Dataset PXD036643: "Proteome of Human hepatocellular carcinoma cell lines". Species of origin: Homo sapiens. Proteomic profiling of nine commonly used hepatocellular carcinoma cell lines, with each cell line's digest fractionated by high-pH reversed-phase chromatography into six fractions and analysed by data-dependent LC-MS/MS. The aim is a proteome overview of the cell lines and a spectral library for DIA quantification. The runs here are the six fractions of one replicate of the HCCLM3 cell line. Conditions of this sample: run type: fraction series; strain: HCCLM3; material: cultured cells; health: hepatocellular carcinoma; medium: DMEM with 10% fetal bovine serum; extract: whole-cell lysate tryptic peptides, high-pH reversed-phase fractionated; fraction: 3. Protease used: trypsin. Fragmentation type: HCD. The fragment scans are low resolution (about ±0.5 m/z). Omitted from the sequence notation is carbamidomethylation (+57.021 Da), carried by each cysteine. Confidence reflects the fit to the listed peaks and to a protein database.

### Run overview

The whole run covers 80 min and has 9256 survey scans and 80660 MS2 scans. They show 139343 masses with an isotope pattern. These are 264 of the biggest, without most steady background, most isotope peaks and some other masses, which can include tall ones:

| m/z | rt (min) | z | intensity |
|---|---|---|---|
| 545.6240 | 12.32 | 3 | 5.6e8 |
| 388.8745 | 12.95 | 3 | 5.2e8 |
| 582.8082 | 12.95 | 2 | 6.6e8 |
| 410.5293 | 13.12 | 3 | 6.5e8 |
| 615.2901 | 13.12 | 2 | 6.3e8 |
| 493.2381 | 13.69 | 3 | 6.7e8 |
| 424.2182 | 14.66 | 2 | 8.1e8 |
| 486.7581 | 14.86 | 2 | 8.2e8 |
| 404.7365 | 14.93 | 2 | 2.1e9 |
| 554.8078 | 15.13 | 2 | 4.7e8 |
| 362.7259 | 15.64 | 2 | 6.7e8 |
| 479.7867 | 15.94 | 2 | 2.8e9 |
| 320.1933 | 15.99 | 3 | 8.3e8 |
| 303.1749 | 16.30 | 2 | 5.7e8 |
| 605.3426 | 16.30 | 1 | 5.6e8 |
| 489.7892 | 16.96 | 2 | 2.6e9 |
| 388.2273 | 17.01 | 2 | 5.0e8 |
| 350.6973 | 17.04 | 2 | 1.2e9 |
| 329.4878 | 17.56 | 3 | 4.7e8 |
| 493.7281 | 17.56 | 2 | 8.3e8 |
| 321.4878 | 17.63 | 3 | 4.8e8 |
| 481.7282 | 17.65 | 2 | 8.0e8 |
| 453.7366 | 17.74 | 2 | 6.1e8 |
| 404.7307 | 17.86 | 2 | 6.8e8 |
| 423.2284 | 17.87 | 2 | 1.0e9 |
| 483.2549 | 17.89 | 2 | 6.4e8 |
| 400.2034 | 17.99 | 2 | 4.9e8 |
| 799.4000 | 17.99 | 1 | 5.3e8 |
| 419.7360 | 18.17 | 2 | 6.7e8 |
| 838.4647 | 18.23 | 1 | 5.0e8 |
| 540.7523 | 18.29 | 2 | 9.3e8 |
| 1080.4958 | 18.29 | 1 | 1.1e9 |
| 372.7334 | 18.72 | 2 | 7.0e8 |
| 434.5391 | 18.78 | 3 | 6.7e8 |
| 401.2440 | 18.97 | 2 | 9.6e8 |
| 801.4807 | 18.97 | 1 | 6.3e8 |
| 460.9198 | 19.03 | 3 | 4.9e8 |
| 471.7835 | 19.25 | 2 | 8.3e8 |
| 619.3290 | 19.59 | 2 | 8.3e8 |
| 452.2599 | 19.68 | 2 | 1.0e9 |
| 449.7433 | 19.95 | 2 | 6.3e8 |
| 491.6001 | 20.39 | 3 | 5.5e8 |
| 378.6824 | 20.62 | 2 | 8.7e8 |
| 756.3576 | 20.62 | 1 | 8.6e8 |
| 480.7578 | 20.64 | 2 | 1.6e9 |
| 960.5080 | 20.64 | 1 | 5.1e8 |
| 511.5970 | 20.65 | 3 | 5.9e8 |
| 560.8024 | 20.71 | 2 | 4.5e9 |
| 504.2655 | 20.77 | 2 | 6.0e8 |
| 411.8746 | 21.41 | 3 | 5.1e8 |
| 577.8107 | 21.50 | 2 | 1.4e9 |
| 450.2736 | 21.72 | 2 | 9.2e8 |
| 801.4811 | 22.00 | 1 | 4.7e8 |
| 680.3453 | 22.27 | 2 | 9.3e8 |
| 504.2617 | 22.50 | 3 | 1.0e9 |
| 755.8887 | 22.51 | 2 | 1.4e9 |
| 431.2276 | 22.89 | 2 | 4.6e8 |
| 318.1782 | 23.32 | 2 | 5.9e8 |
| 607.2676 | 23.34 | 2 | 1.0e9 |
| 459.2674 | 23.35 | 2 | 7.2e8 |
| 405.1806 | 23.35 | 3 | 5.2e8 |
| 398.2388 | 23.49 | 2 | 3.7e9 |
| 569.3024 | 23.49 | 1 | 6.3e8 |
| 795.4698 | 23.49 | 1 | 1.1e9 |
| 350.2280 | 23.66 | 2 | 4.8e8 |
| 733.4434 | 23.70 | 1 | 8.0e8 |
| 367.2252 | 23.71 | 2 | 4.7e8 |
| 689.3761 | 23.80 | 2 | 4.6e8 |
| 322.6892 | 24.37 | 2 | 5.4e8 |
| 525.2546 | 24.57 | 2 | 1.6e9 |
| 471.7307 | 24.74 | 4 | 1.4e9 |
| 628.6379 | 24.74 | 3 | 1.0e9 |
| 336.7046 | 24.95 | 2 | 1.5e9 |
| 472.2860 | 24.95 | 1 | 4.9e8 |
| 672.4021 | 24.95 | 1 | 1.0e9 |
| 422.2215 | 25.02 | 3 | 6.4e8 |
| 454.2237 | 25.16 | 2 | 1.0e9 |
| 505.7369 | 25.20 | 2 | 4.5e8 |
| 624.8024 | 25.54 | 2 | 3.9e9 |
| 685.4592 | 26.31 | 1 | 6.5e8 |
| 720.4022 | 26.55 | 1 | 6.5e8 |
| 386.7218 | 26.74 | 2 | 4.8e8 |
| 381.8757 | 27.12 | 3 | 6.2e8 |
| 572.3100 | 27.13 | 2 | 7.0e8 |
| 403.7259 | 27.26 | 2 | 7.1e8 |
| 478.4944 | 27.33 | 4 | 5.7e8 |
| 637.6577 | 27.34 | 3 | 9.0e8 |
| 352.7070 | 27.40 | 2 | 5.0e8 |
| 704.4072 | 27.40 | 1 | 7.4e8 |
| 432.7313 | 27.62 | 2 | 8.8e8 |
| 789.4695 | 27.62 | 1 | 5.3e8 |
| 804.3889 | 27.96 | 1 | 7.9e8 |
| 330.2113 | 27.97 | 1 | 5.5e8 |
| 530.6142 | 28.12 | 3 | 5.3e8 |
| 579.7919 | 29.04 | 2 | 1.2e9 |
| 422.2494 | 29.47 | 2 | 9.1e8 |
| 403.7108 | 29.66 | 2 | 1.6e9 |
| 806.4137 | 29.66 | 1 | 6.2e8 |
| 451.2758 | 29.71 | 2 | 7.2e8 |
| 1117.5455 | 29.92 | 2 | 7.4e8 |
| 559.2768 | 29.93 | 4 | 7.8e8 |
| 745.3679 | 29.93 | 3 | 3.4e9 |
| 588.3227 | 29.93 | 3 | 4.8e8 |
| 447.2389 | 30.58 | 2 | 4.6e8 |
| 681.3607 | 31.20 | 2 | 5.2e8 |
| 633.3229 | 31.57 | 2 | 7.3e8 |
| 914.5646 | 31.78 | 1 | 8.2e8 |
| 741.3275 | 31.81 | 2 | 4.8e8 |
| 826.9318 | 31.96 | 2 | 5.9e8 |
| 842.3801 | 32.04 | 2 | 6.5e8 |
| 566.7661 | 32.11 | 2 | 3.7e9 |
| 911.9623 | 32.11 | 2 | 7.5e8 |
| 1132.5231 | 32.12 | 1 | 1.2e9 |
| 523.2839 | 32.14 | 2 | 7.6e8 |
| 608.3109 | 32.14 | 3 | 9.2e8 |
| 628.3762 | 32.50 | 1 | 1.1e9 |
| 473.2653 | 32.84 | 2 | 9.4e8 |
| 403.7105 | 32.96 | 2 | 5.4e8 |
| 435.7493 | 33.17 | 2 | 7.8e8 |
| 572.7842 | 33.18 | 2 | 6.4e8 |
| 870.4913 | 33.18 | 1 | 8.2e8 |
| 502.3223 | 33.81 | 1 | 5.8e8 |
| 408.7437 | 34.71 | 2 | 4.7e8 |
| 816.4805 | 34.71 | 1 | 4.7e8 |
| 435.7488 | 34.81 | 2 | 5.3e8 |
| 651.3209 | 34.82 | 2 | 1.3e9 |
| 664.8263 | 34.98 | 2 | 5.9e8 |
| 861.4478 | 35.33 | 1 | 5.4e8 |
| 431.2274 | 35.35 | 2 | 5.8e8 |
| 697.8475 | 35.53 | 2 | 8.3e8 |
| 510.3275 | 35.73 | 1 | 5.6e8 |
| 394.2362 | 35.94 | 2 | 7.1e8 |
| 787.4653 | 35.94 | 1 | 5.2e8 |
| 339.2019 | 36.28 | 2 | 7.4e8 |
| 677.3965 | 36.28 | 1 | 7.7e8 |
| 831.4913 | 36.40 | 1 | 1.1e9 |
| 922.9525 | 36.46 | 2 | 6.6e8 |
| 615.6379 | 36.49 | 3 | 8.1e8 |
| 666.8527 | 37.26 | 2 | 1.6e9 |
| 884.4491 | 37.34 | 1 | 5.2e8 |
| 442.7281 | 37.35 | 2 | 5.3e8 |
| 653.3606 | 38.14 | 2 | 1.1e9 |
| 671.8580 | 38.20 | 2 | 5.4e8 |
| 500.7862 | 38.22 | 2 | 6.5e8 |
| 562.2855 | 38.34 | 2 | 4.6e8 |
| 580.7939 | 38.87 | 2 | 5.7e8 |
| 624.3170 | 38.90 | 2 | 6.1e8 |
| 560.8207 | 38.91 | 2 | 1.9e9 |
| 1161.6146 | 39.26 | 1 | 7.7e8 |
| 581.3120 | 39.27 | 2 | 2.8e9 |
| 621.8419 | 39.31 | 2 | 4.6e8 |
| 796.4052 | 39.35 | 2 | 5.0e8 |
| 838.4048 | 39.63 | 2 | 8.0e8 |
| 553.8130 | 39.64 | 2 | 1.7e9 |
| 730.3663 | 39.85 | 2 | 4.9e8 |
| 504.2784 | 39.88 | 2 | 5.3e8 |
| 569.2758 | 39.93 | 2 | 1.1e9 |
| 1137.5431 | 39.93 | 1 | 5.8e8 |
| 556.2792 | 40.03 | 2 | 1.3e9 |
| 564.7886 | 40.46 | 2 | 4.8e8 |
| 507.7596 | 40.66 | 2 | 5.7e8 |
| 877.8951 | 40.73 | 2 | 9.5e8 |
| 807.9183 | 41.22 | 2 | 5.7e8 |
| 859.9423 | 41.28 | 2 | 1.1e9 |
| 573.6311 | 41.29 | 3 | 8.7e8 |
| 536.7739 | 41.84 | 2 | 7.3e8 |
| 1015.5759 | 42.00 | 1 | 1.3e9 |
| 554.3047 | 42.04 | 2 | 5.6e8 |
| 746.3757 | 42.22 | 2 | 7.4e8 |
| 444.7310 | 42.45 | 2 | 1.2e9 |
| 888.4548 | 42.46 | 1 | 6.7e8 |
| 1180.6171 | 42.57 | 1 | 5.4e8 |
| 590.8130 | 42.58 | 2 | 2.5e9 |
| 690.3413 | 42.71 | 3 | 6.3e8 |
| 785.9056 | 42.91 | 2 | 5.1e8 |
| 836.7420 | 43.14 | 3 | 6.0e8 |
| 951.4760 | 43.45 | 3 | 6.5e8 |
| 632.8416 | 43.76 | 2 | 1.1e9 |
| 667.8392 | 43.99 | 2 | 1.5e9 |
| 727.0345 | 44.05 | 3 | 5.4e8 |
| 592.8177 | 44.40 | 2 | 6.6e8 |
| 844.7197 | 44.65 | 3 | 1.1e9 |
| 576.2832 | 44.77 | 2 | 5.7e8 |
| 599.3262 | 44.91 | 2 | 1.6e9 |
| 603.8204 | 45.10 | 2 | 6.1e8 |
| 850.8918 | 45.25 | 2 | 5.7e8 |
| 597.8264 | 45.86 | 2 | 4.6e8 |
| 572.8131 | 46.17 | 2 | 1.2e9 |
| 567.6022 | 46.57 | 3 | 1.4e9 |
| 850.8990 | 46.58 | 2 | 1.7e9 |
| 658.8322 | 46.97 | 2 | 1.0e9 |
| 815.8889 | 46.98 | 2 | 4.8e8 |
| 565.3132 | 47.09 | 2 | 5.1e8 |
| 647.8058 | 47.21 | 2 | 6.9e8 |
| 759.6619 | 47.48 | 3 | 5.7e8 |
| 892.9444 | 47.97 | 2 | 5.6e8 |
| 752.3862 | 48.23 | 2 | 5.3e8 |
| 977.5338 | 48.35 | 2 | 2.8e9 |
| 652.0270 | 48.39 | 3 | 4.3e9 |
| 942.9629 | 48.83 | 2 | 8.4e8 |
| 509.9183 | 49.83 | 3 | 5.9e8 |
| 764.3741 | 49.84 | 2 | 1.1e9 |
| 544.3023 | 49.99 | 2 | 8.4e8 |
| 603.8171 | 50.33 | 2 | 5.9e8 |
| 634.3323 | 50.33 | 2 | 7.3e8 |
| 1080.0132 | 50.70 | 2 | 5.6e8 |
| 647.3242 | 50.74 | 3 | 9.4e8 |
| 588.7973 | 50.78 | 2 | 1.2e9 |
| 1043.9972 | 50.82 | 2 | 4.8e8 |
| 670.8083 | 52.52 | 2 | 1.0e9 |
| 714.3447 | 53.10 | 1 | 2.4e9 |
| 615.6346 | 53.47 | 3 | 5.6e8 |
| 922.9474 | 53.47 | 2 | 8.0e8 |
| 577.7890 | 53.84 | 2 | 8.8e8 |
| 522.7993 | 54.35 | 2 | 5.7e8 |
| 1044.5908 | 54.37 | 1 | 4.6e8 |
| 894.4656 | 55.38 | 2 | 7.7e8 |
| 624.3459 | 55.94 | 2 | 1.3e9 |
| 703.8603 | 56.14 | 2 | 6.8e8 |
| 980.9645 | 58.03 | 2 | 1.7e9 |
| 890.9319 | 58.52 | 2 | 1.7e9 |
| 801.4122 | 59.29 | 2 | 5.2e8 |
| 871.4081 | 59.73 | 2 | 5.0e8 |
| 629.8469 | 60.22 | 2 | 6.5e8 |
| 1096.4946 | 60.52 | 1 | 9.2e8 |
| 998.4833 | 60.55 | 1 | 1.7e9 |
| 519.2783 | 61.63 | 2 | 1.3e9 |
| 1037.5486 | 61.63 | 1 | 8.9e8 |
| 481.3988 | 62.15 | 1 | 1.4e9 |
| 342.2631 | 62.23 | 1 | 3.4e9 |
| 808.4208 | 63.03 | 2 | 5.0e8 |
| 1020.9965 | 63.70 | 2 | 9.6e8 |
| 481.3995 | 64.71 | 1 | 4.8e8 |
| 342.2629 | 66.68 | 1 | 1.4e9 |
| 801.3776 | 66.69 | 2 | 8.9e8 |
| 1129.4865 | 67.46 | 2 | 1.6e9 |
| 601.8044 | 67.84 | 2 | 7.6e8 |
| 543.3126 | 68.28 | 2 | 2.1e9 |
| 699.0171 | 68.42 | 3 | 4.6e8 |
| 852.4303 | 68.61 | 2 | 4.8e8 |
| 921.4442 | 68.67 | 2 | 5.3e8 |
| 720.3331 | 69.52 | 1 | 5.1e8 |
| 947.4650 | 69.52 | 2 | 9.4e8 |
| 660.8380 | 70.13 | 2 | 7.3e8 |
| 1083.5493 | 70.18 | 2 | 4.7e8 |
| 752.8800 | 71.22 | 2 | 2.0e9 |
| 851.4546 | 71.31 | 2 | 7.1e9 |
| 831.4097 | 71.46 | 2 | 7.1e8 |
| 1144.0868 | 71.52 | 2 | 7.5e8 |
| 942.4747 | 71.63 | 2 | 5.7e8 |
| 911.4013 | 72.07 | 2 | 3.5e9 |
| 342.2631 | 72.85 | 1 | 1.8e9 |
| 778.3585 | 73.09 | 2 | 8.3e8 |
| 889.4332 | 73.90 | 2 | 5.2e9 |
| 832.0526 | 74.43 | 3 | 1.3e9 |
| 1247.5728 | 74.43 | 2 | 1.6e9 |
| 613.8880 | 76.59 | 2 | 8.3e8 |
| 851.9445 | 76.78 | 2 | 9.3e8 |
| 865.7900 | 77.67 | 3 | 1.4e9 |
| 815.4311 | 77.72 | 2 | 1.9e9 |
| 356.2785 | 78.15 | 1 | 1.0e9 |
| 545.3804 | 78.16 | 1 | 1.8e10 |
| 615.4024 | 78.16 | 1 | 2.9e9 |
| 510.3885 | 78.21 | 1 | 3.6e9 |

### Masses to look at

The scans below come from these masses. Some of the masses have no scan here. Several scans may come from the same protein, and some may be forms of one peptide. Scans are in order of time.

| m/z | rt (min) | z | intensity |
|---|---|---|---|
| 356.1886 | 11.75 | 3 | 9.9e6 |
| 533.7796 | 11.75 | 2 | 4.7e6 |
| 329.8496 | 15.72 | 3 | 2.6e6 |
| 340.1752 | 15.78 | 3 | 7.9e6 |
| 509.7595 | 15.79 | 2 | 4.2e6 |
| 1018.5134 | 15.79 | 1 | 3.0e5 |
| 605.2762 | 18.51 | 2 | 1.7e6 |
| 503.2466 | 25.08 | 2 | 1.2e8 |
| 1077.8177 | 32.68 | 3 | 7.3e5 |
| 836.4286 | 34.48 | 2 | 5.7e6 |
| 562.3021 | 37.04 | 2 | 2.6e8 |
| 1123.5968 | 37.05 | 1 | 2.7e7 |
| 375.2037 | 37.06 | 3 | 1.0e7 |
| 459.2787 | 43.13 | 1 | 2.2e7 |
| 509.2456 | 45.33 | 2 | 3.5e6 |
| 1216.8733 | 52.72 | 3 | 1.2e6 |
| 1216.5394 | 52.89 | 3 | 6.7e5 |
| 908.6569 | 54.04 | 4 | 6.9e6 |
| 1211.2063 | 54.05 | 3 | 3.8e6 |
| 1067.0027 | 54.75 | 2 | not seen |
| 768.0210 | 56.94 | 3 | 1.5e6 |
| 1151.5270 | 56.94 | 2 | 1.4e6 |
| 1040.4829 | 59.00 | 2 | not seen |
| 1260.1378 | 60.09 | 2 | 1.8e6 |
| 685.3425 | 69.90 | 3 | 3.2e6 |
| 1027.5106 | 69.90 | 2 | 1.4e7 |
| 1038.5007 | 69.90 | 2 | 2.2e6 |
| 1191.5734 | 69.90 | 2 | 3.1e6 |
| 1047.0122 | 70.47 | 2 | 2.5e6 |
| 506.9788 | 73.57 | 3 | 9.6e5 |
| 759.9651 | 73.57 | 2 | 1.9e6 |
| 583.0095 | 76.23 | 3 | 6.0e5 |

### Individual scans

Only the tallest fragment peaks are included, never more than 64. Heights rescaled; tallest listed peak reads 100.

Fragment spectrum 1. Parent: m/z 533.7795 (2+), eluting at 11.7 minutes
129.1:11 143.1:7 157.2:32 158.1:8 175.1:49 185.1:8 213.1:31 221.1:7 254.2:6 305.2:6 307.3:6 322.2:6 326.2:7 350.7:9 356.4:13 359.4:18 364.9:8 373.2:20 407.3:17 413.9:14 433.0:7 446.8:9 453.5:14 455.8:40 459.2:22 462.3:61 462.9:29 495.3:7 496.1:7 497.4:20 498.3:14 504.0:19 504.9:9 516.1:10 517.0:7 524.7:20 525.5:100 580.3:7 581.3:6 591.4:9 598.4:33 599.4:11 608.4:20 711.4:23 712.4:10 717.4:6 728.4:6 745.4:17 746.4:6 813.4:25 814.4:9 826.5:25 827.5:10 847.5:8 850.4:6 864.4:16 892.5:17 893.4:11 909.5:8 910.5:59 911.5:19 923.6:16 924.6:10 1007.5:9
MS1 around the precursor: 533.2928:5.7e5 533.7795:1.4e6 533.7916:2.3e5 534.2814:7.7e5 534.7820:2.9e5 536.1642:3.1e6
Annotation: 175.1 (y1), 322.2 (y2), 459.2 (y3), 813.4 (y6), 407.3 (y6^2+), 910.5 (y7), 455.8 (y7^2+), 254.2 (b2), 608.4 (b5), 745.4 (b6), 373.2 (b6^2+), 892.5 (b7), 157.2 (y1-H2O), 305.2 (y2-NH3), 462.3 (b4-NH3), 728.4 (b6-NH3), 129.1 (a1), 580.3 (a5), 717.4 (a6), 864.4 (a7), 446.8 (b7^2+ or y7-H2O^2+), 524.7 (p-H2O^2+), 746.4 (b6 iso1), 814.4 (y6 iso1), 911.5 (y7 iso1)
Proposed peptide: RPPQEHFR
Chance of being right: 99%
Close rivals: -

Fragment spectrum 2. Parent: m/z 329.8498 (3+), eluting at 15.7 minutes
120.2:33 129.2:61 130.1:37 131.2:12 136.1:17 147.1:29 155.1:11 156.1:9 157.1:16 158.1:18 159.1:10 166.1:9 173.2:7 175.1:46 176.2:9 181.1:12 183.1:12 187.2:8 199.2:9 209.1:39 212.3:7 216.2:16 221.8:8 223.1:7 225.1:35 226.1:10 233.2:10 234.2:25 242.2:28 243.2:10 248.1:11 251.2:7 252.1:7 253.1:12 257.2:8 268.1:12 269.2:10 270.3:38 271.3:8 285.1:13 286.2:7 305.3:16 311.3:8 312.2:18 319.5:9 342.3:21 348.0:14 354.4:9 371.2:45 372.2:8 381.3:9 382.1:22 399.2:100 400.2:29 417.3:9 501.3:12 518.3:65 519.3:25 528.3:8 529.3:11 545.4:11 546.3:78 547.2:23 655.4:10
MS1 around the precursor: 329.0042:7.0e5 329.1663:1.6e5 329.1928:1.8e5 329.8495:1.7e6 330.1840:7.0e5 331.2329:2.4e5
Annotation: 147.1 (y1), 234.2 (y2), 305.3 (y3), 221.8 (y4^2+), 270.3 (b2), 399.2 (b3), 546.3 (b4), 342.3 (b5^2+), 216.2 (y2-H2O), 381.3 (b3-H2O), 242.2 (a2), 371.2 (a3), 129.2 (a1 or y1-H2O), 120.2 (Imm-F), 400.2 (b3 iso1), 547.2 (b4 iso1)
Proposed peptide: RLEFHASK
Chance of being right: 99%
Close rivals: -

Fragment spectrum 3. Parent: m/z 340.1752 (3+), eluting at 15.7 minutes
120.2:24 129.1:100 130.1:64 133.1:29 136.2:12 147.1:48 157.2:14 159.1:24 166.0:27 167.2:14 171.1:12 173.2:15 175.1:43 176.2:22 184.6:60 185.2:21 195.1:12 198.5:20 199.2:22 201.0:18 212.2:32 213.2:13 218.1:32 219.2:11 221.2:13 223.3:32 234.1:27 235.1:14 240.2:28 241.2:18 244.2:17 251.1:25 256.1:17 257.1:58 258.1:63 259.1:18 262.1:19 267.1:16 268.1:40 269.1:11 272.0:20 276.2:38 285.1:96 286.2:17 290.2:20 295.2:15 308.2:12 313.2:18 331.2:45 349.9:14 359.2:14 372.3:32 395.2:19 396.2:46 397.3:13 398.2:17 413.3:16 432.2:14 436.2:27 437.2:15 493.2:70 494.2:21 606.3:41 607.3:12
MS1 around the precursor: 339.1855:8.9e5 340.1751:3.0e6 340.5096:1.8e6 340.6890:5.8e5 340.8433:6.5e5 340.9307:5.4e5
Annotation: 147.1 (y1), 436.2 (y3), 493.2 (y4), 606.3 (y5), 413.3 (b3), 129.1 (y1-H2O), 395.2 (b3-H2O), 396.2 (b3-NH3), 258.1 (b2-H2O or y2-H2O), 276.2 (y2 or b2), 372.3 (y6^2+ or b6^2+), 120.2 (Imm-F), 397.3 (b3-NH3 iso1), 494.2 (y4 iso1), 607.3 (y5 iso1)
Proposed peptide: KFHIGCEK
Chance of being right: 99%
Close rivals: -

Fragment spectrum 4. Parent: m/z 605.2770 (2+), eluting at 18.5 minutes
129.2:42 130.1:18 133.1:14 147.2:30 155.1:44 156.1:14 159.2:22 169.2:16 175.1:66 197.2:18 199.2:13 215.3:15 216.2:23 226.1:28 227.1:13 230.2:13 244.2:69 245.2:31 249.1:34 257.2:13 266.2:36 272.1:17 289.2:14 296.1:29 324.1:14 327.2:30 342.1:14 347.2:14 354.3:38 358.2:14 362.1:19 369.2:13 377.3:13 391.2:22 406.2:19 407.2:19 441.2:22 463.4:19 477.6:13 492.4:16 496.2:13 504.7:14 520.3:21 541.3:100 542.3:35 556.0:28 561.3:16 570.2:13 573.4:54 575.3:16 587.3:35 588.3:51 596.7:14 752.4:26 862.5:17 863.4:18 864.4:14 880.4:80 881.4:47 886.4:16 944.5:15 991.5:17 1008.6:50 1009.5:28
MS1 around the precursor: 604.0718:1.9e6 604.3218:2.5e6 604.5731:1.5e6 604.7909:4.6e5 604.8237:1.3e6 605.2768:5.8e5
Annotation: 175.1 (y1), 272.1 (y2), 541.3 (y5), 880.4 (y10), 1009.5 (y11), 862.5 (y10-H2O), 369.2 (b4-H2O or y3), 542.3 (y5 iso1), 881.4 (y10 iso1)
Proposed peptide: EAEGPGAGDGPPR
Chance of being right: 75%
Close rivals: KTPMCEKCR - 5%
The fragments do not clearly separate these candidates.

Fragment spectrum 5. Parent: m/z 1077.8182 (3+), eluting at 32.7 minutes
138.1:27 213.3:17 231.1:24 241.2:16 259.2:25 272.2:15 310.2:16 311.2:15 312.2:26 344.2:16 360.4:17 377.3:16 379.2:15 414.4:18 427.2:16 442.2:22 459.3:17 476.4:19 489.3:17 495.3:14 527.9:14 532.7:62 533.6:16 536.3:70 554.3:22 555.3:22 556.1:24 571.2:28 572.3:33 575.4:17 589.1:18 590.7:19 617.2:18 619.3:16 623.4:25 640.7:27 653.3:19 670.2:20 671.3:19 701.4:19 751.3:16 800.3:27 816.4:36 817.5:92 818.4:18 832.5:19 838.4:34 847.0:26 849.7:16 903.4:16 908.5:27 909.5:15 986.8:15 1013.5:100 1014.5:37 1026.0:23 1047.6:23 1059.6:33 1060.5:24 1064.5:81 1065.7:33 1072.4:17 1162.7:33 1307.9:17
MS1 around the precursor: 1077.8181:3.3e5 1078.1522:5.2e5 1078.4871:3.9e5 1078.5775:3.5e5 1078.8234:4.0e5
Annotation: 272.2 (y2), 849.7 (y7), 1064.5 (y10), 532.7 (y10^2+), 847.0 (y16^2+), 1307.9 (y25^2+), 259.2 (b2), 838.4 (b8), 832.5 (y7-NH3), 1047.6 (y10-NH3), 312.2 (b3-H2O), 231.1 (a2), 1065.7 (y10 iso1)
Proposed peptide: EEASNSGYGSSINQDAGFHTN[+0.9840]GTGHGNLRPR
Chance of being right: 90%
Close rivals: -

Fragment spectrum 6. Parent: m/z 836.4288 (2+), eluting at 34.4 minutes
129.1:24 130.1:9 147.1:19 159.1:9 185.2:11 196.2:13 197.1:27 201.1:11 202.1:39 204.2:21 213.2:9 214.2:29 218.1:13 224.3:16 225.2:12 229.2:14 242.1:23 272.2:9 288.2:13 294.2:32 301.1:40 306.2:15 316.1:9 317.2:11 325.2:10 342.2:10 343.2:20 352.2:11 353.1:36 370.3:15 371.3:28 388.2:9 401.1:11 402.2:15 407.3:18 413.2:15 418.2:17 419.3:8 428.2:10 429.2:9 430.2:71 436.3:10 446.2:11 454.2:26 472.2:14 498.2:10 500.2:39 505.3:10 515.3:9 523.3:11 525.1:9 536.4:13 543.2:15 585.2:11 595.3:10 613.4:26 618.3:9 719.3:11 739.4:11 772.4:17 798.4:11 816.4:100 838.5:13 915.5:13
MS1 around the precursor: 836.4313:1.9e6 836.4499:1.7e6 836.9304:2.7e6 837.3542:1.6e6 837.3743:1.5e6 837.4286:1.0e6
Annotation: 147.1 (y1), 204.2 (y2), 317.2 (y3), 446.2 (y4), 719.3 (y7), 816.4 (y8), 915.5 (y9), 772.4 (y15^2+), 242.1 (b2), 370.3 (b3), 129.1 (y1-H2O), 798.4 (y8-H2O), 352.2 (b3-H2O), 353.1 (b3-NH3), 454.2 (b4-NH3), 739.4 (b7-H2O), 838.5 (b8-H2O), 214.2 (a2), 342.2 (a3)
Proposed peptide: QLQTSAQVPSGEEIGK
Chance of being right: 99%
Close rivals: -

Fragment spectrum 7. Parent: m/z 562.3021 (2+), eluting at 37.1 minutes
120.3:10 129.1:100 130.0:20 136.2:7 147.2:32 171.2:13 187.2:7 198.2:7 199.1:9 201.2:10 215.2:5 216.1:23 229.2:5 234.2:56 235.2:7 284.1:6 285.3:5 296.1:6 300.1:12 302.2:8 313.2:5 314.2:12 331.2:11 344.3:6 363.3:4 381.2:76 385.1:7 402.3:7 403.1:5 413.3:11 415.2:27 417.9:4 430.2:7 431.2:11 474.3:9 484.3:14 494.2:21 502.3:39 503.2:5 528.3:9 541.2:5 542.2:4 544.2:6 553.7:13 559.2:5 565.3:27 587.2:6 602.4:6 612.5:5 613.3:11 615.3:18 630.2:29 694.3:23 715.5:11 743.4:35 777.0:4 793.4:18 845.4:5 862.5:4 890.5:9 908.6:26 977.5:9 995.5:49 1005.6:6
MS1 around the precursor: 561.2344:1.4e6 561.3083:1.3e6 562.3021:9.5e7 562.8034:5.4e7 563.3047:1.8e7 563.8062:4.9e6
Annotation: 147.2 (y1), 234.2 (y2), 381.2 (y3), 494.2 (y4), 565.3 (y5), 694.3 (y6), 793.4 (y7), 908.6 (y8), 995.5 (y9), 216.1 (b2), 331.2 (b3), 430.2 (b4), 559.2 (b5), 630.2 (b6), 743.4 (b7), 890.5 (b8), 977.5 (b9), 129.1 (y1-H2O), 198.2 (b2-H2O), 199.1 (b2-NH3), 313.2 (b3-H2O), 314.2 (b3-NH3), 413.3 (b4-NH3), 541.2 (b5-H2O), 613.3 (b6-NH3), 402.3 (a4), 862.5 (a8)
Proposed peptide: KSDVEAIFSK
Chance of being right: 99%
Close rivals: -

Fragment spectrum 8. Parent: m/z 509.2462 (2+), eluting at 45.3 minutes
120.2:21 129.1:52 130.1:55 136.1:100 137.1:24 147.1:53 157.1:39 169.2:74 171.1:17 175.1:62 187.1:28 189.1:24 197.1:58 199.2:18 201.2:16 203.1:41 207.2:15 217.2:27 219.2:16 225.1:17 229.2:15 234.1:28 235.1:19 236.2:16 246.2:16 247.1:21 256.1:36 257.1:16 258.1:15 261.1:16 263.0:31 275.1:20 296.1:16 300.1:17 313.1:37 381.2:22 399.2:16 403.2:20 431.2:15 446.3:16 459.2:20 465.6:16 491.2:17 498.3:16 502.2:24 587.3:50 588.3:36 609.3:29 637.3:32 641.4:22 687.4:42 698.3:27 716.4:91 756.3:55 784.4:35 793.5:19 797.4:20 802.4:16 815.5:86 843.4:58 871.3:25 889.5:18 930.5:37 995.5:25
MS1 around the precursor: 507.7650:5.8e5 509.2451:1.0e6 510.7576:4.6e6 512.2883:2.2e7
Annotation: -
Proposed peptide: not identified

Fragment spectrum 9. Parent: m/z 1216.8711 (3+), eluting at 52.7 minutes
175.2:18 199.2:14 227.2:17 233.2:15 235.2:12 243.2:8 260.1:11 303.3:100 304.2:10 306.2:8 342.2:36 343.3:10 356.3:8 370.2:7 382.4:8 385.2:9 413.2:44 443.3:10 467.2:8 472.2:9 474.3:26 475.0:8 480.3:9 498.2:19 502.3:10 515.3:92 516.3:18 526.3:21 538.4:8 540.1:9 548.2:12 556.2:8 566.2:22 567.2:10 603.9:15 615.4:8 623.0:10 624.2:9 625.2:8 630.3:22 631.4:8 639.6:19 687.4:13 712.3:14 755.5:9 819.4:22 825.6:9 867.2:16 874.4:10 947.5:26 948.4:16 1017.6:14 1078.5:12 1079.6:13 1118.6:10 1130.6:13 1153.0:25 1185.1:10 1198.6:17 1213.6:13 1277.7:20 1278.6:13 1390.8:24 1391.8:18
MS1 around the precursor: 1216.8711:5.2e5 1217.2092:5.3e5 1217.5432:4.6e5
Annotation: 175.2 (y1), 303.3 (y2), 515.3 (y4), 630.3 (y5), 874.4 (y7), 1118.6 (y9), 566.2 (b5), 819.4 (b8), 947.5 (b9), 474.3 (b9^2+), 1078.5 (b10), 603.9 (b11^2+), 1277.7 (b12), 1390.8 (b13), 243.2 (b2-H2O), 233.2 (a2), 516.3 (y4 iso1), 567.2 (b5 iso1), 631.4 (y5 iso1), 948.4 (b9 iso1), 1278.6 (b12 iso1), 1391.8 (b13 iso1)
Proposed peptide: M[+15.9949]LPHAPGVQMQAIPEDAIPEESGDEDEDDPDKR selected as M+1
Chance of being right: 85%
Close rivals: -

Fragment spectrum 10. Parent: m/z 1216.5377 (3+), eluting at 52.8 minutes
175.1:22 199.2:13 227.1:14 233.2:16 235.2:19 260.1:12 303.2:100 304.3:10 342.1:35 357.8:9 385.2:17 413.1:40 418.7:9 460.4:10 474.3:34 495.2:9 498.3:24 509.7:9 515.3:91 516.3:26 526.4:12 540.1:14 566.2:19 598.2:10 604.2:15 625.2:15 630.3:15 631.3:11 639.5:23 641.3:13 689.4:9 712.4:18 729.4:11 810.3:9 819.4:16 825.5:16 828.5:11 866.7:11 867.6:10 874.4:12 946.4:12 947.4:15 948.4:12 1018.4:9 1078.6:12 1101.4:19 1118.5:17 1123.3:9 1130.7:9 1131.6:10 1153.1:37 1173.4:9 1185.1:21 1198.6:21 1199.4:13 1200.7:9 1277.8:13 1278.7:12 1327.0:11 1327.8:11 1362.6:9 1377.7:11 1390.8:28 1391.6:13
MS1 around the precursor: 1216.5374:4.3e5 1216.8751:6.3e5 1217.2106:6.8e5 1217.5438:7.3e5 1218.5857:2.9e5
Annotation: 175.1 (y1), 303.2 (y2), 515.3 (y4), 630.3 (y5), 874.4 (y7), 1118.5 (y9), 689.4 (y12^2+), 495.2 (b4), 566.2 (b5), 819.4 (b8), 947.4 (b9), 474.3 (b9^2+), 1078.6 (b10), 639.5 (b12^2+), 1390.8 (b13), 498.3 (y4-NH3), 1101.4 (y9-NH3), 233.2 (a2), 516.3 (y4 iso1), 1391.6 (b13 iso1)
Proposed peptide: M[+15.9949]LPHAPGVQMQAIPEDAIPEESGDEDEDDPDKR
Chance of being right: 98%
Close rivals: -

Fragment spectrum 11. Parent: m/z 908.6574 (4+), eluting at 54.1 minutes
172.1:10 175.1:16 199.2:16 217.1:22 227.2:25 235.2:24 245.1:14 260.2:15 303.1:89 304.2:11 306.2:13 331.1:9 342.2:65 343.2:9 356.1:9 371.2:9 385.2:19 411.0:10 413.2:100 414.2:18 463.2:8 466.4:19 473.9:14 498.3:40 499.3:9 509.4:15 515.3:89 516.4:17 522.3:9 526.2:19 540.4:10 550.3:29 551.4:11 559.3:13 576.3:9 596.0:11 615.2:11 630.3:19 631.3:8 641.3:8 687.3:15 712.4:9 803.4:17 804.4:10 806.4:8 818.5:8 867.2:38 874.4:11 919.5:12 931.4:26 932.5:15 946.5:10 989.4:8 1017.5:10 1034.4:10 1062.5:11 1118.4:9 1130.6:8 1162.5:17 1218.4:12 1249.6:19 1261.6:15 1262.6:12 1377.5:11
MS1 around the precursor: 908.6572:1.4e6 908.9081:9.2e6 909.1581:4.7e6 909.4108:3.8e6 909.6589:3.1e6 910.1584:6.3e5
Against scan 10, this peptide measures about 15.99 Da lighter. The peaks in common include that scan's y1, y2, y4, y5, y7 and y9. Shifted by that mass, divided by the ion's charge: scan 10's b5 to 550.3, b8 to 803.4, b9 to 931.4, b9^2+ to 466.4, b10 to 1062.5.
Annotation: 175.1 (y1), 303.1 (y2), 515.3 (y4), 630.3 (y5), 874.4 (y7), 989.4 (y8), 1118.4 (y9), 1377.5 (y12), 818.5 (y14^2+), 867.2 (y15^2+), 245.1 (b2), 342.2 (b3), 550.3 (b5), 803.4 (b8), 931.4 (b9), 466.4 (b9^2+), 1062.5 (b10), 596.0 (b11^2+), 1261.6 (b12), 498.3 (y4-NH3), 227.2 (b2-H2O), 217.1 (a2), 522.3 (a5), 1162.5 (a11 or b22-H2O^2+), 499.3 (y4-NH3 iso1), 516.4 (y4 iso1), 551.4 (b5 iso1), 804.4 (b8 iso1), 932.5 (b9 iso1), 1262.6 (b12 iso1)
Proposed peptide: MLPHAPGVQMQAIPEDAIPEESGDEDEDDPDKR
Chance of being right: 99%
Close rivals: -

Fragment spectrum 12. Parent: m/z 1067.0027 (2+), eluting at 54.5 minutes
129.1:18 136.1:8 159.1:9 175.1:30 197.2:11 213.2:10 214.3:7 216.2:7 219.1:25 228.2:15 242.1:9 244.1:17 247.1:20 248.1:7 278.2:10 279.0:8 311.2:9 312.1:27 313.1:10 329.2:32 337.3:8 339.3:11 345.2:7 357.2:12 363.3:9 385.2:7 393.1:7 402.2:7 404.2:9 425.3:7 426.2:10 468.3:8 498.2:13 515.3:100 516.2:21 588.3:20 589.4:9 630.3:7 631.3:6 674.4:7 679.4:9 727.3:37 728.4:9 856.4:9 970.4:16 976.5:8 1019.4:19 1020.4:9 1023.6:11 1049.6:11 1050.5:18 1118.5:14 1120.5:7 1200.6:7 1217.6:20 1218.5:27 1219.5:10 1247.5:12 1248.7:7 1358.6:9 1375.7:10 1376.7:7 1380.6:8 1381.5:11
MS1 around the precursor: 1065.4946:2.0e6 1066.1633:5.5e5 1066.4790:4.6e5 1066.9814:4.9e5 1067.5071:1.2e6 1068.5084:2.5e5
Annotation: 175.1 (y1), 329.2 (y3), 515.3 (y4), 630.3 (y5), 727.3 (y6), 856.4 (y7), 1019.4 (y8), 1118.5 (y9), 1247.5 (y10), 1375.7 (y11), 242.1 (b2), 311.2 (y3-H2O), 312.1 (y3-NH3), 498.2 (y4-NH3), 1358.6 (y11-NH3), 679.4 (y11-H2O^2+), 339.3 (b3-NH3), 468.3 (b4-NH3), 136.1 (Imm-Y), 159.1 (Imm-W), 516.2 (y4 iso1), 728.4 (y6 iso1), 1020.4 (y8 iso1), 1248.7 (y10 iso1), 1376.7 (y11 iso1)
Proposed peptide: KLNECLQEVYEPDWPGR
Chance of being right: 99%
Close rivals: -

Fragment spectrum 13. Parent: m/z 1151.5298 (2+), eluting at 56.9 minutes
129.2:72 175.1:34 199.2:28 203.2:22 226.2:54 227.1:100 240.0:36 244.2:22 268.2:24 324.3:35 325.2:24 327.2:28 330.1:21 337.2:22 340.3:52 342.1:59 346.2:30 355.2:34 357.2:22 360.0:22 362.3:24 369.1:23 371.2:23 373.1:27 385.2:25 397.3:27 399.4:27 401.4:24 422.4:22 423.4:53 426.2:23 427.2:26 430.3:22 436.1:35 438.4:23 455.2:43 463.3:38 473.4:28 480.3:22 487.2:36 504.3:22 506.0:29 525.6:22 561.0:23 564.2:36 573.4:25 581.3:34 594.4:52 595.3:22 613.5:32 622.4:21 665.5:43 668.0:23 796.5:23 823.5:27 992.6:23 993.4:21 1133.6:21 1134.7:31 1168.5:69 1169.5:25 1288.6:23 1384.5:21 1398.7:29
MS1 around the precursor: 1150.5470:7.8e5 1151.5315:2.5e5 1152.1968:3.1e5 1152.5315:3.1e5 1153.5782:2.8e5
Annotation: 362.3 (y3), 463.3 (y4), 564.2 (y5), 665.5 (y6), 823.5 (y8), 1168.5 (y11), 373.1 (b3), 1134.7 (b9), 129.2 (y1-H2O), 244.2 (y2-NH3), 240.0 (b2-H2O), 355.2 (b3-H2O), 581.3 (b5-H2O), 1169.5 (y11 iso1)
Proposed peptide: EKDPEIFCDPFTSATTTTNK
Chance of being right: 90%
Close rivals: -

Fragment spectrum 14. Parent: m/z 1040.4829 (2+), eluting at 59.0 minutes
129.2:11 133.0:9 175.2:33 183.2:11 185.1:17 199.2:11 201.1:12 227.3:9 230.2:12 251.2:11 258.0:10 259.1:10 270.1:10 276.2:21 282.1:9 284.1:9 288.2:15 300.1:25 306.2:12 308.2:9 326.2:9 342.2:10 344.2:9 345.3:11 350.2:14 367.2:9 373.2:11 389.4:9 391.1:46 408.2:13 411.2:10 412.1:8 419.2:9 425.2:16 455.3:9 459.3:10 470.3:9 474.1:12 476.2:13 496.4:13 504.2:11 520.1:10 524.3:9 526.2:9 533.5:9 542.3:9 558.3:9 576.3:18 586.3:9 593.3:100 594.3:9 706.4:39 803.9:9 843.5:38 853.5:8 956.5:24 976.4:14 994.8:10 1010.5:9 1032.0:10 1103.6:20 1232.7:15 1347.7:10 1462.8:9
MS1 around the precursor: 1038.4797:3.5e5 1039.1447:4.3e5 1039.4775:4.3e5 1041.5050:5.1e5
Annotation: 175.2 (y1), 288.2 (y2), 425.2 (y3), 496.4 (y4), 593.3 (y5), 706.4 (y6), 843.5 (y7), 956.5 (y8), 1103.6 (y9), 1232.7 (y10), 1347.7 (y11), 1462.8 (y12), 276.2 (b2), 391.1 (b3), 504.2 (b4), 408.2 (y3-NH3), 576.3 (y5-NH3), 258.0 (b2-H2O), 373.2 (b3-H2O), 476.2 (a4), 594.3 (y5 iso1)
Proposed peptide: DCDINDDEFLHLPAHLR
Chance of being right: 99%
Close rivals: -

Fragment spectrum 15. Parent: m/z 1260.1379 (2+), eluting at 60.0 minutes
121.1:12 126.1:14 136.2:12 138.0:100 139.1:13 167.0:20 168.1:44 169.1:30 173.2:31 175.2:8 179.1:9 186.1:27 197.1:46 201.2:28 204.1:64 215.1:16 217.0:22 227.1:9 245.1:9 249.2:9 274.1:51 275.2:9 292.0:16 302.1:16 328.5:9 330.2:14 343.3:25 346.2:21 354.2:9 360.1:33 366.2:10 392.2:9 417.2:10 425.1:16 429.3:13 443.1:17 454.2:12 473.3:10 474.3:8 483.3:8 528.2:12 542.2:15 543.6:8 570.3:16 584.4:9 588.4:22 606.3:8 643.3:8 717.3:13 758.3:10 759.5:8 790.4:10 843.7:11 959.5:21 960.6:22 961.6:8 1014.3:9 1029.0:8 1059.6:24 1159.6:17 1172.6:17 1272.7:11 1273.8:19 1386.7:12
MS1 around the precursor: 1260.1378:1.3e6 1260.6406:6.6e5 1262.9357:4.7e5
Annotation: 343.3 (y3), 843.7 (y7), 1059.6 (y9), 1172.6 (y10), 1273.8 (y11), 1386.7 (y12), 201.2 (b2), 302.1 (b3), 417.2 (b4), 643.3 (b6), 584.4 (y5-NH3), 528.2 (b5-H2O), 173.2 (a2), 274.1 (a3), 136.2 (Imm-Y)
Proposed peptide: TVTDEPVYIDLTLSENKEEPVK
Chance of being right: 99%
Close rivals: -

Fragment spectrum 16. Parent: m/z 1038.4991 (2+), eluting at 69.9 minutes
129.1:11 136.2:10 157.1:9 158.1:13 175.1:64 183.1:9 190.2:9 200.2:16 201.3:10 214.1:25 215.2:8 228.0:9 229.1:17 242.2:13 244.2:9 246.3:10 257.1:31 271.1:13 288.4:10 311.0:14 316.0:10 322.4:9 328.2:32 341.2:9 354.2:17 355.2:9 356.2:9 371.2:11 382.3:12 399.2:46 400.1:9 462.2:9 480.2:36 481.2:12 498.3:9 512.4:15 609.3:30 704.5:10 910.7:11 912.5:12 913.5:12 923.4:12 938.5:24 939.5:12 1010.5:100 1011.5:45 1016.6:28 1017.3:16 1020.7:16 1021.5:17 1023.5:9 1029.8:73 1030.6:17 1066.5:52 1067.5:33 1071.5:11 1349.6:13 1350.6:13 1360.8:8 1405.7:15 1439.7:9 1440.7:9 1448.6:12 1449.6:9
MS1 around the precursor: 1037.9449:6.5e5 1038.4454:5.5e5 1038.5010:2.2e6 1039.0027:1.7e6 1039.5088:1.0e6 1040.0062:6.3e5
Annotation: 175.1 (y1), 246.3 (y2), 480.2 (y4), 609.3 (y5), 1066.5 (y9), 910.7 (y16^2+), 129.1 (b2), 257.1 (b3), 328.2 (b4), 399.2 (b5), 512.4 (b6), 1010.5 (b10), 157.1 (y1-H2O), 158.1 (y1-NH3), 228.0 (y2-H2O), 462.2 (y4-H2O), 1349.6 (y11-NH3), 1448.6 (y12-NH3), 382.3 (b5-NH3), 371.2 (a5), 229.1 (a3 or y2-NH3), 1029.8 (p-H2O^2+), 136.2 (Imm-Y), 400.1 (b5 iso1), 481.2 (y4 iso1), 1011.5 (b10 iso1), 1067.5 (y9 iso1), 1350.6 (y11-NH3 iso1), 1449.6 (y12-NH3 iso1)
Proposed peptide: GAQAAIVVYDITNEESFAR + a sodium ion in place of a proton (+21.982 Da) (site open)
Chance of being right: 90%
Close rivals: -

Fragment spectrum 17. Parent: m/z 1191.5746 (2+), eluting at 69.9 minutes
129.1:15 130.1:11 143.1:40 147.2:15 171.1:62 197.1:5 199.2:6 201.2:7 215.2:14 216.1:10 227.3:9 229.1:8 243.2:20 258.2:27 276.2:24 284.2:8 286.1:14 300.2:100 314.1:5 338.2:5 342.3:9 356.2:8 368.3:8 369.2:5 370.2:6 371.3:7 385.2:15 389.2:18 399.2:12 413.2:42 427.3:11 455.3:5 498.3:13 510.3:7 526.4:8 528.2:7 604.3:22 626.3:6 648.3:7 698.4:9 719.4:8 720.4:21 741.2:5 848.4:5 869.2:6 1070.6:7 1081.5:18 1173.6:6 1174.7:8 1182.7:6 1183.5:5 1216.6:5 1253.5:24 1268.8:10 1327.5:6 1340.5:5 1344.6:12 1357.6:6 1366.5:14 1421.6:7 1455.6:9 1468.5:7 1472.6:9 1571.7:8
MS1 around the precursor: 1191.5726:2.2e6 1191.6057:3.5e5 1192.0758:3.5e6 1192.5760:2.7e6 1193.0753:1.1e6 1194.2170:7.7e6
Annotation: -
Proposed peptide: unknown

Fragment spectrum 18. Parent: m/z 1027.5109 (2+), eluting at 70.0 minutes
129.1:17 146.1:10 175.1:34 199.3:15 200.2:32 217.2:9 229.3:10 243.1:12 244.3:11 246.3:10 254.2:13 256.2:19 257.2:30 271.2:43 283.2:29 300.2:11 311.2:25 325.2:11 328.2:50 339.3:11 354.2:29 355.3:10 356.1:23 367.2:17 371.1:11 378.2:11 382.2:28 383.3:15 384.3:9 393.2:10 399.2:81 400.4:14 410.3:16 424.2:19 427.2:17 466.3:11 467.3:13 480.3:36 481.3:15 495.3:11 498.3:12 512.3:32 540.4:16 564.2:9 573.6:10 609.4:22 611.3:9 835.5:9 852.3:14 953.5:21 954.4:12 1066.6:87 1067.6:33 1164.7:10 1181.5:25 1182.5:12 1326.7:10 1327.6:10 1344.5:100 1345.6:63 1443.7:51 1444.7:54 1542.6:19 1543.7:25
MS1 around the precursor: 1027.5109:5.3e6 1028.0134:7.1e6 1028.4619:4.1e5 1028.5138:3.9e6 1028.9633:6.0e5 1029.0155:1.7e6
Compared with scan 16, this peptide measures about 21.98 Da lighter. Shared peaks include scan 16's b4, b5, b6, y1, y2, y4, y5 and y9.
Annotation: 175.1 (y1), 246.3 (y2), 393.2 (y3), 480.3 (y4), 609.4 (y5), 852.3 (y7), 953.5 (y8), 1066.6 (y9), 1181.5 (y10), 1344.5 (y11), 1443.7 (y12), 1542.6 (y13), 129.1 (b2), 257.2 (b3), 328.2 (b4), 399.2 (b5), 512.3 (b6), 611.3 (b7), 311.2 (b4-NH3), 382.2 (b5-NH3), 495.3 (b6-NH3), 300.2 (a4), 371.1 (a5), 229.3 (a3 or y2-NH3), 400.4 (b5 iso1), 481.3 (y4 iso1), 954.4 (y8 iso1), 1067.6 (y9 iso1), 1182.5 (y10 iso1), 1345.6 (y11 iso1), 1444.7 (y12 iso1)
Proposed peptide: GAQAAIVVYDITNEESFAR
Chance of being right: 99%
Close rivals: -

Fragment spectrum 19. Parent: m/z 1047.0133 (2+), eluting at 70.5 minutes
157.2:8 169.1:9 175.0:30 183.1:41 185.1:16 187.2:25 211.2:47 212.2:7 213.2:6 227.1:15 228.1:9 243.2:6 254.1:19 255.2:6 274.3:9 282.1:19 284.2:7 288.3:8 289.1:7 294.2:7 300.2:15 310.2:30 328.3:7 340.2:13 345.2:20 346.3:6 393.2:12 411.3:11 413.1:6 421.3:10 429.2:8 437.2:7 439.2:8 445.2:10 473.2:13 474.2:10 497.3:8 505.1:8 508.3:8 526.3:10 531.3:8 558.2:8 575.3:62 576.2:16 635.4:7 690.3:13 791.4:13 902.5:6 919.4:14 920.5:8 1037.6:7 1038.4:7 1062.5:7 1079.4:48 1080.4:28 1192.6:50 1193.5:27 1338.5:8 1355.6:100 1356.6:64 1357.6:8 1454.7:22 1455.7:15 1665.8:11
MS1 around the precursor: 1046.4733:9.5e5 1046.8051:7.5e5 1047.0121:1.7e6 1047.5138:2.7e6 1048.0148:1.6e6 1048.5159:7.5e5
Annotation: 175.0 (y1), 274.3 (y2), 345.2 (y3), 575.3 (y5), 690.3 (y6), 791.4 (y7), 919.4 (y8), 1079.4 (y9), 1192.6 (y10), 1355.6 (y11), 1454.7 (y12), 187.2 (b2), 300.2 (b3), 429.2 (b4), 526.3 (b5), 157.2 (y1-H2O), 328.3 (y3-NH3), 558.2 (y5-NH3), 902.5 (y8-NH3), 1062.5 (y9-NH3), 531.3 (y9-H2O^2+), 1338.5 (y11-NH3), 169.1 (b2-H2O), 282.1 (b3-H2O), 411.3 (b4-H2O), 508.3 (b5-H2O), 576.2 (y5 iso1), 920.5 (y8 iso1), 1080.4 (y9 iso1), 1193.5 (y10 iso1), 1356.6 (y11 iso1), 1455.7 (y12 iso1)
Proposed peptide: EGIEPLVYLCQTDTEAVR
Chance of being right: 99%
Close rivals: -

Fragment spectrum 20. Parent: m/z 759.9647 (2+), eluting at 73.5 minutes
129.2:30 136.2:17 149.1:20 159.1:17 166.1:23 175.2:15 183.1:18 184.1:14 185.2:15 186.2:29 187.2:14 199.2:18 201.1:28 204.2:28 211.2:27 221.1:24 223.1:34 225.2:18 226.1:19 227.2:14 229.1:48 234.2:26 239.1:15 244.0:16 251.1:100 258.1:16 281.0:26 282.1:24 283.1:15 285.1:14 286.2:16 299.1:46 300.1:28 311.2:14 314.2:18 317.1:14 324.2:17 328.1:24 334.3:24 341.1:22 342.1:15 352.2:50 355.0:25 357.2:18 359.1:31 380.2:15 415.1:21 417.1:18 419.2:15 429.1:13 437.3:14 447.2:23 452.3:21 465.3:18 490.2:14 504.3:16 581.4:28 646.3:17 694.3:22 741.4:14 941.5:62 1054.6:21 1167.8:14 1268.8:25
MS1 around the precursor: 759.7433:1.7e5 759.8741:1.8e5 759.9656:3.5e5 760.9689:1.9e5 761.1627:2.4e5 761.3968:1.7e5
Annotation: 490.2 (y4), 941.5 (y8), 1054.6 (y9), 1167.8 (y10), 1268.8 (y11), 251.1 (b2), 352.2 (b3), 465.3 (b4), 129.2 (y1-H2O), 334.3 (b3-H2O), 447.2 (b4-H2O), 223.1 (a2), 324.2 (a3), 437.3 (a4)
Proposed peptide: LHTIIPLLQELTK
Chance of being right: 80%
Close rivals: -

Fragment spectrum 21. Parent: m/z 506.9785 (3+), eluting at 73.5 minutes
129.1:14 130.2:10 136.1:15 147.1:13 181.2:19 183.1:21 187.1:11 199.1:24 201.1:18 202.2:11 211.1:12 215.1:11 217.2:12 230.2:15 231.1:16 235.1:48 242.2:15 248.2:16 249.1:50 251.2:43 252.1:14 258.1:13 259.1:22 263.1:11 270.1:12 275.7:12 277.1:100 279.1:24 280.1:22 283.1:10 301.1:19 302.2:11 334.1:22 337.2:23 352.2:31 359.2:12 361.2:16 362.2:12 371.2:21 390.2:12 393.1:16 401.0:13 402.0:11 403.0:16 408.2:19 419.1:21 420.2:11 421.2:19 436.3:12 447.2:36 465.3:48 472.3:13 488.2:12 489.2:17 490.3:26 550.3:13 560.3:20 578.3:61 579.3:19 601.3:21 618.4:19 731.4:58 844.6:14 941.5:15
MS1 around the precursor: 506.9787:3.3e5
Annotation: 147.1 (y1), 248.2 (y2), 361.2 (y3), 181.2 (y3^2+), 490.3 (y4), 618.4 (y5), 731.4 (y6), 844.6 (y7), 941.5 (y8), 251.2 (b2), 352.2 (b3), 465.3 (b4), 578.3 (b5), 129.1 (y1-H2O), 230.2 (y2-H2O), 601.3 (y5-NH3), 334.1 (b3-H2O), 447.2 (b4-H2O), 550.3 (a5), 579.3 (b5 iso1)
Proposed peptide: LHTIIPLLQELTK
Chance of being right: 99%
Close rivals: -

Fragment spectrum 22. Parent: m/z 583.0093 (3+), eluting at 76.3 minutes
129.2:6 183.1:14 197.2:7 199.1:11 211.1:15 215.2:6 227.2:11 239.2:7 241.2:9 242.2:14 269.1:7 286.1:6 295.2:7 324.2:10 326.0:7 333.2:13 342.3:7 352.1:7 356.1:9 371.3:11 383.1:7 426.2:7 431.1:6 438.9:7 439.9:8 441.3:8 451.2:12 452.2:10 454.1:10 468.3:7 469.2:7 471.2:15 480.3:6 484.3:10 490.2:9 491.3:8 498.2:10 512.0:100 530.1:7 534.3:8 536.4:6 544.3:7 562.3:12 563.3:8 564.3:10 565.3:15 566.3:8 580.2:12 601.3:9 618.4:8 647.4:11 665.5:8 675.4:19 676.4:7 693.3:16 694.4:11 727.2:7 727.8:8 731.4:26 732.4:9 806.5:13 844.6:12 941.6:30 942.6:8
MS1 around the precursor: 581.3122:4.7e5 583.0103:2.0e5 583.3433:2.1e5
Against scan 21, this peptide measures about 228.09 Da heavier. Recurring here: scan 21's y4, y5, y6, y7 and y8. Moved by the same mass: scan 21's b3 to 580.2 (b5 here), b4 to 693.3 (b6 here), b5 to 806.5 (b7 here).
Annotation: 490.2 (y4), 618.4 (y5), 731.4 (y6), 844.6 (y7), 941.6 (y8), 471.2 (y8^2+), 342.3 (b3), 580.2 (b5), 693.3 (b6), 806.5 (b7), 565.3 (b10^2+), 601.3 (y5-NH3), 211.1 (b2-H2O), 324.2 (b3-H2O), 562.3 (b5-H2O), 675.4 (b6-H2O), 451.2 (a4), 676.4 (b6-H2O iso1), 732.4 (y6 iso1), 942.6 (y8 iso1)
Proposed peptide: MPLHTIIPLLQELTK
Chance of being right: 99%
Close rivals: -

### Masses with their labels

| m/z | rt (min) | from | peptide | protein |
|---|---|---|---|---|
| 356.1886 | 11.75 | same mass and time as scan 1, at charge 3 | RPPQEHFR | RBM12B |
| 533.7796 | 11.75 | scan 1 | RPPQEHFR | RBM12B |
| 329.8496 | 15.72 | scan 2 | RLEFHASK | RIPOR1 |
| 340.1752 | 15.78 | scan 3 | KFHIGCEK | USP9X |
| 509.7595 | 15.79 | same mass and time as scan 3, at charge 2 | KFHIGCEK | USP9X |
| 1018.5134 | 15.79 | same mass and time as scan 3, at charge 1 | KFHIGCEK | USP9X |
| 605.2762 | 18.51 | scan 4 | EAEGPGAGDGPPR (uncertain) | NELFE, if the peptide is right |
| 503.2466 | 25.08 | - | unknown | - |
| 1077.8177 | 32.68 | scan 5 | EEASNSGYGSSINQDAGFHTN[+0.9840]GTGHGNLRPR | RBM12B |
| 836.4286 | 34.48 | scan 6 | QLQTSAQVPSGEEIGK | MDFIC |
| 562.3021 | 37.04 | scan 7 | KSDVEAIFSK | HNRNPC (or a close relative) |
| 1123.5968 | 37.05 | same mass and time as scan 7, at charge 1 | KSDVEAIFSK | HNRNPC (or a close relative) |
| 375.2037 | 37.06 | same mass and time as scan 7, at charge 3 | KSDVEAIFSK | HNRNPC (or a close relative) |
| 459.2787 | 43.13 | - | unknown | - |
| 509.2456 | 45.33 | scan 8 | unknown | - |
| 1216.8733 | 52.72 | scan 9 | M[+15.9949]LPHAPGVQMQAIPEDAIPEESGDEDEDDPDKR selected as M+1 | HDAC1 |
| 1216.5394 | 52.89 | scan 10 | M[+15.9949]LPHAPGVQMQAIPEDAIPEESGDEDEDDPDKR | HDAC1 |
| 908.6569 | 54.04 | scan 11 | MLPHAPGVQMQAIPEDAIPEESGDEDEDDPDKR | HDAC1 |
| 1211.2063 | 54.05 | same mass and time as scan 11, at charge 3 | MLPHAPGVQMQAIPEDAIPEESGDEDEDDPDKR | HDAC1 |
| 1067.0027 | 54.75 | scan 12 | KLNECLQEVYEPDWPGR | BIN1 |
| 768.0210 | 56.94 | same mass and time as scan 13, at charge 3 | EKDPEIFCDPFTSATTTTNK | EPS15 |
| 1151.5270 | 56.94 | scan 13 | EKDPEIFCDPFTSATTTTNK | EPS15 |
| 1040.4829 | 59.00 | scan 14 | DCDINDDEFLHLPAHLR | TIMM29 |
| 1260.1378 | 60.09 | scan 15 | TVTDEPVYIDLTLSENKEEPVK | WDR43 |
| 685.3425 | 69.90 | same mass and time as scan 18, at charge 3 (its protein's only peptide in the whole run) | GAQAAIVVYDITNEESFAR | RAB5A (rests on one peptide) |
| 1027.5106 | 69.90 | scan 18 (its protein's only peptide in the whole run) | GAQAAIVVYDITNEESFAR | RAB5A (rests on one peptide) |
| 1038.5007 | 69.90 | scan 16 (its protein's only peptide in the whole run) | GAQAAIVVYDITNEESFAR + a sodium ion in place of a proton (+21.982 Da) (site open) | RAB5A (rests on one peptide) |
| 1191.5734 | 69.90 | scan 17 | unknown | - |
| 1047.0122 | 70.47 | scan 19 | EGIEPLVYLCQTDTEAVR | RIPOR1 |
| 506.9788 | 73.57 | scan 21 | LHTIIPLLQELTK | WDR43 |
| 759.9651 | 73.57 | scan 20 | LHTIIPLLQELTK (uncertain) | WDR43, if the peptide is right |
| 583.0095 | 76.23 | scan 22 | MPLHTIIPLLQELTK | WDR43 |

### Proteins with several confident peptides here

- Scans 1 and 5: 2 peptides of RNA-binding protein 12B (RBM12B, Q8IXT5). These scans cover residues 115-145 and 725-732 of its 1001 residues.
- Scans 2 and 19: 2 peptides of Rho family-interacting cell polarization regulator 1 (RIPOR1, Q6ZS17). These scans cover residues 135-142 and 1164-1181 of its 1223 residues.
- Scans 15, 21 and 22: 3 peptides of WD repeat-containing protein 43 (WDR43, Q15061). These scans cover residues 265-286 and 497-511 of its 677 residues. Scan 20 may belong here too.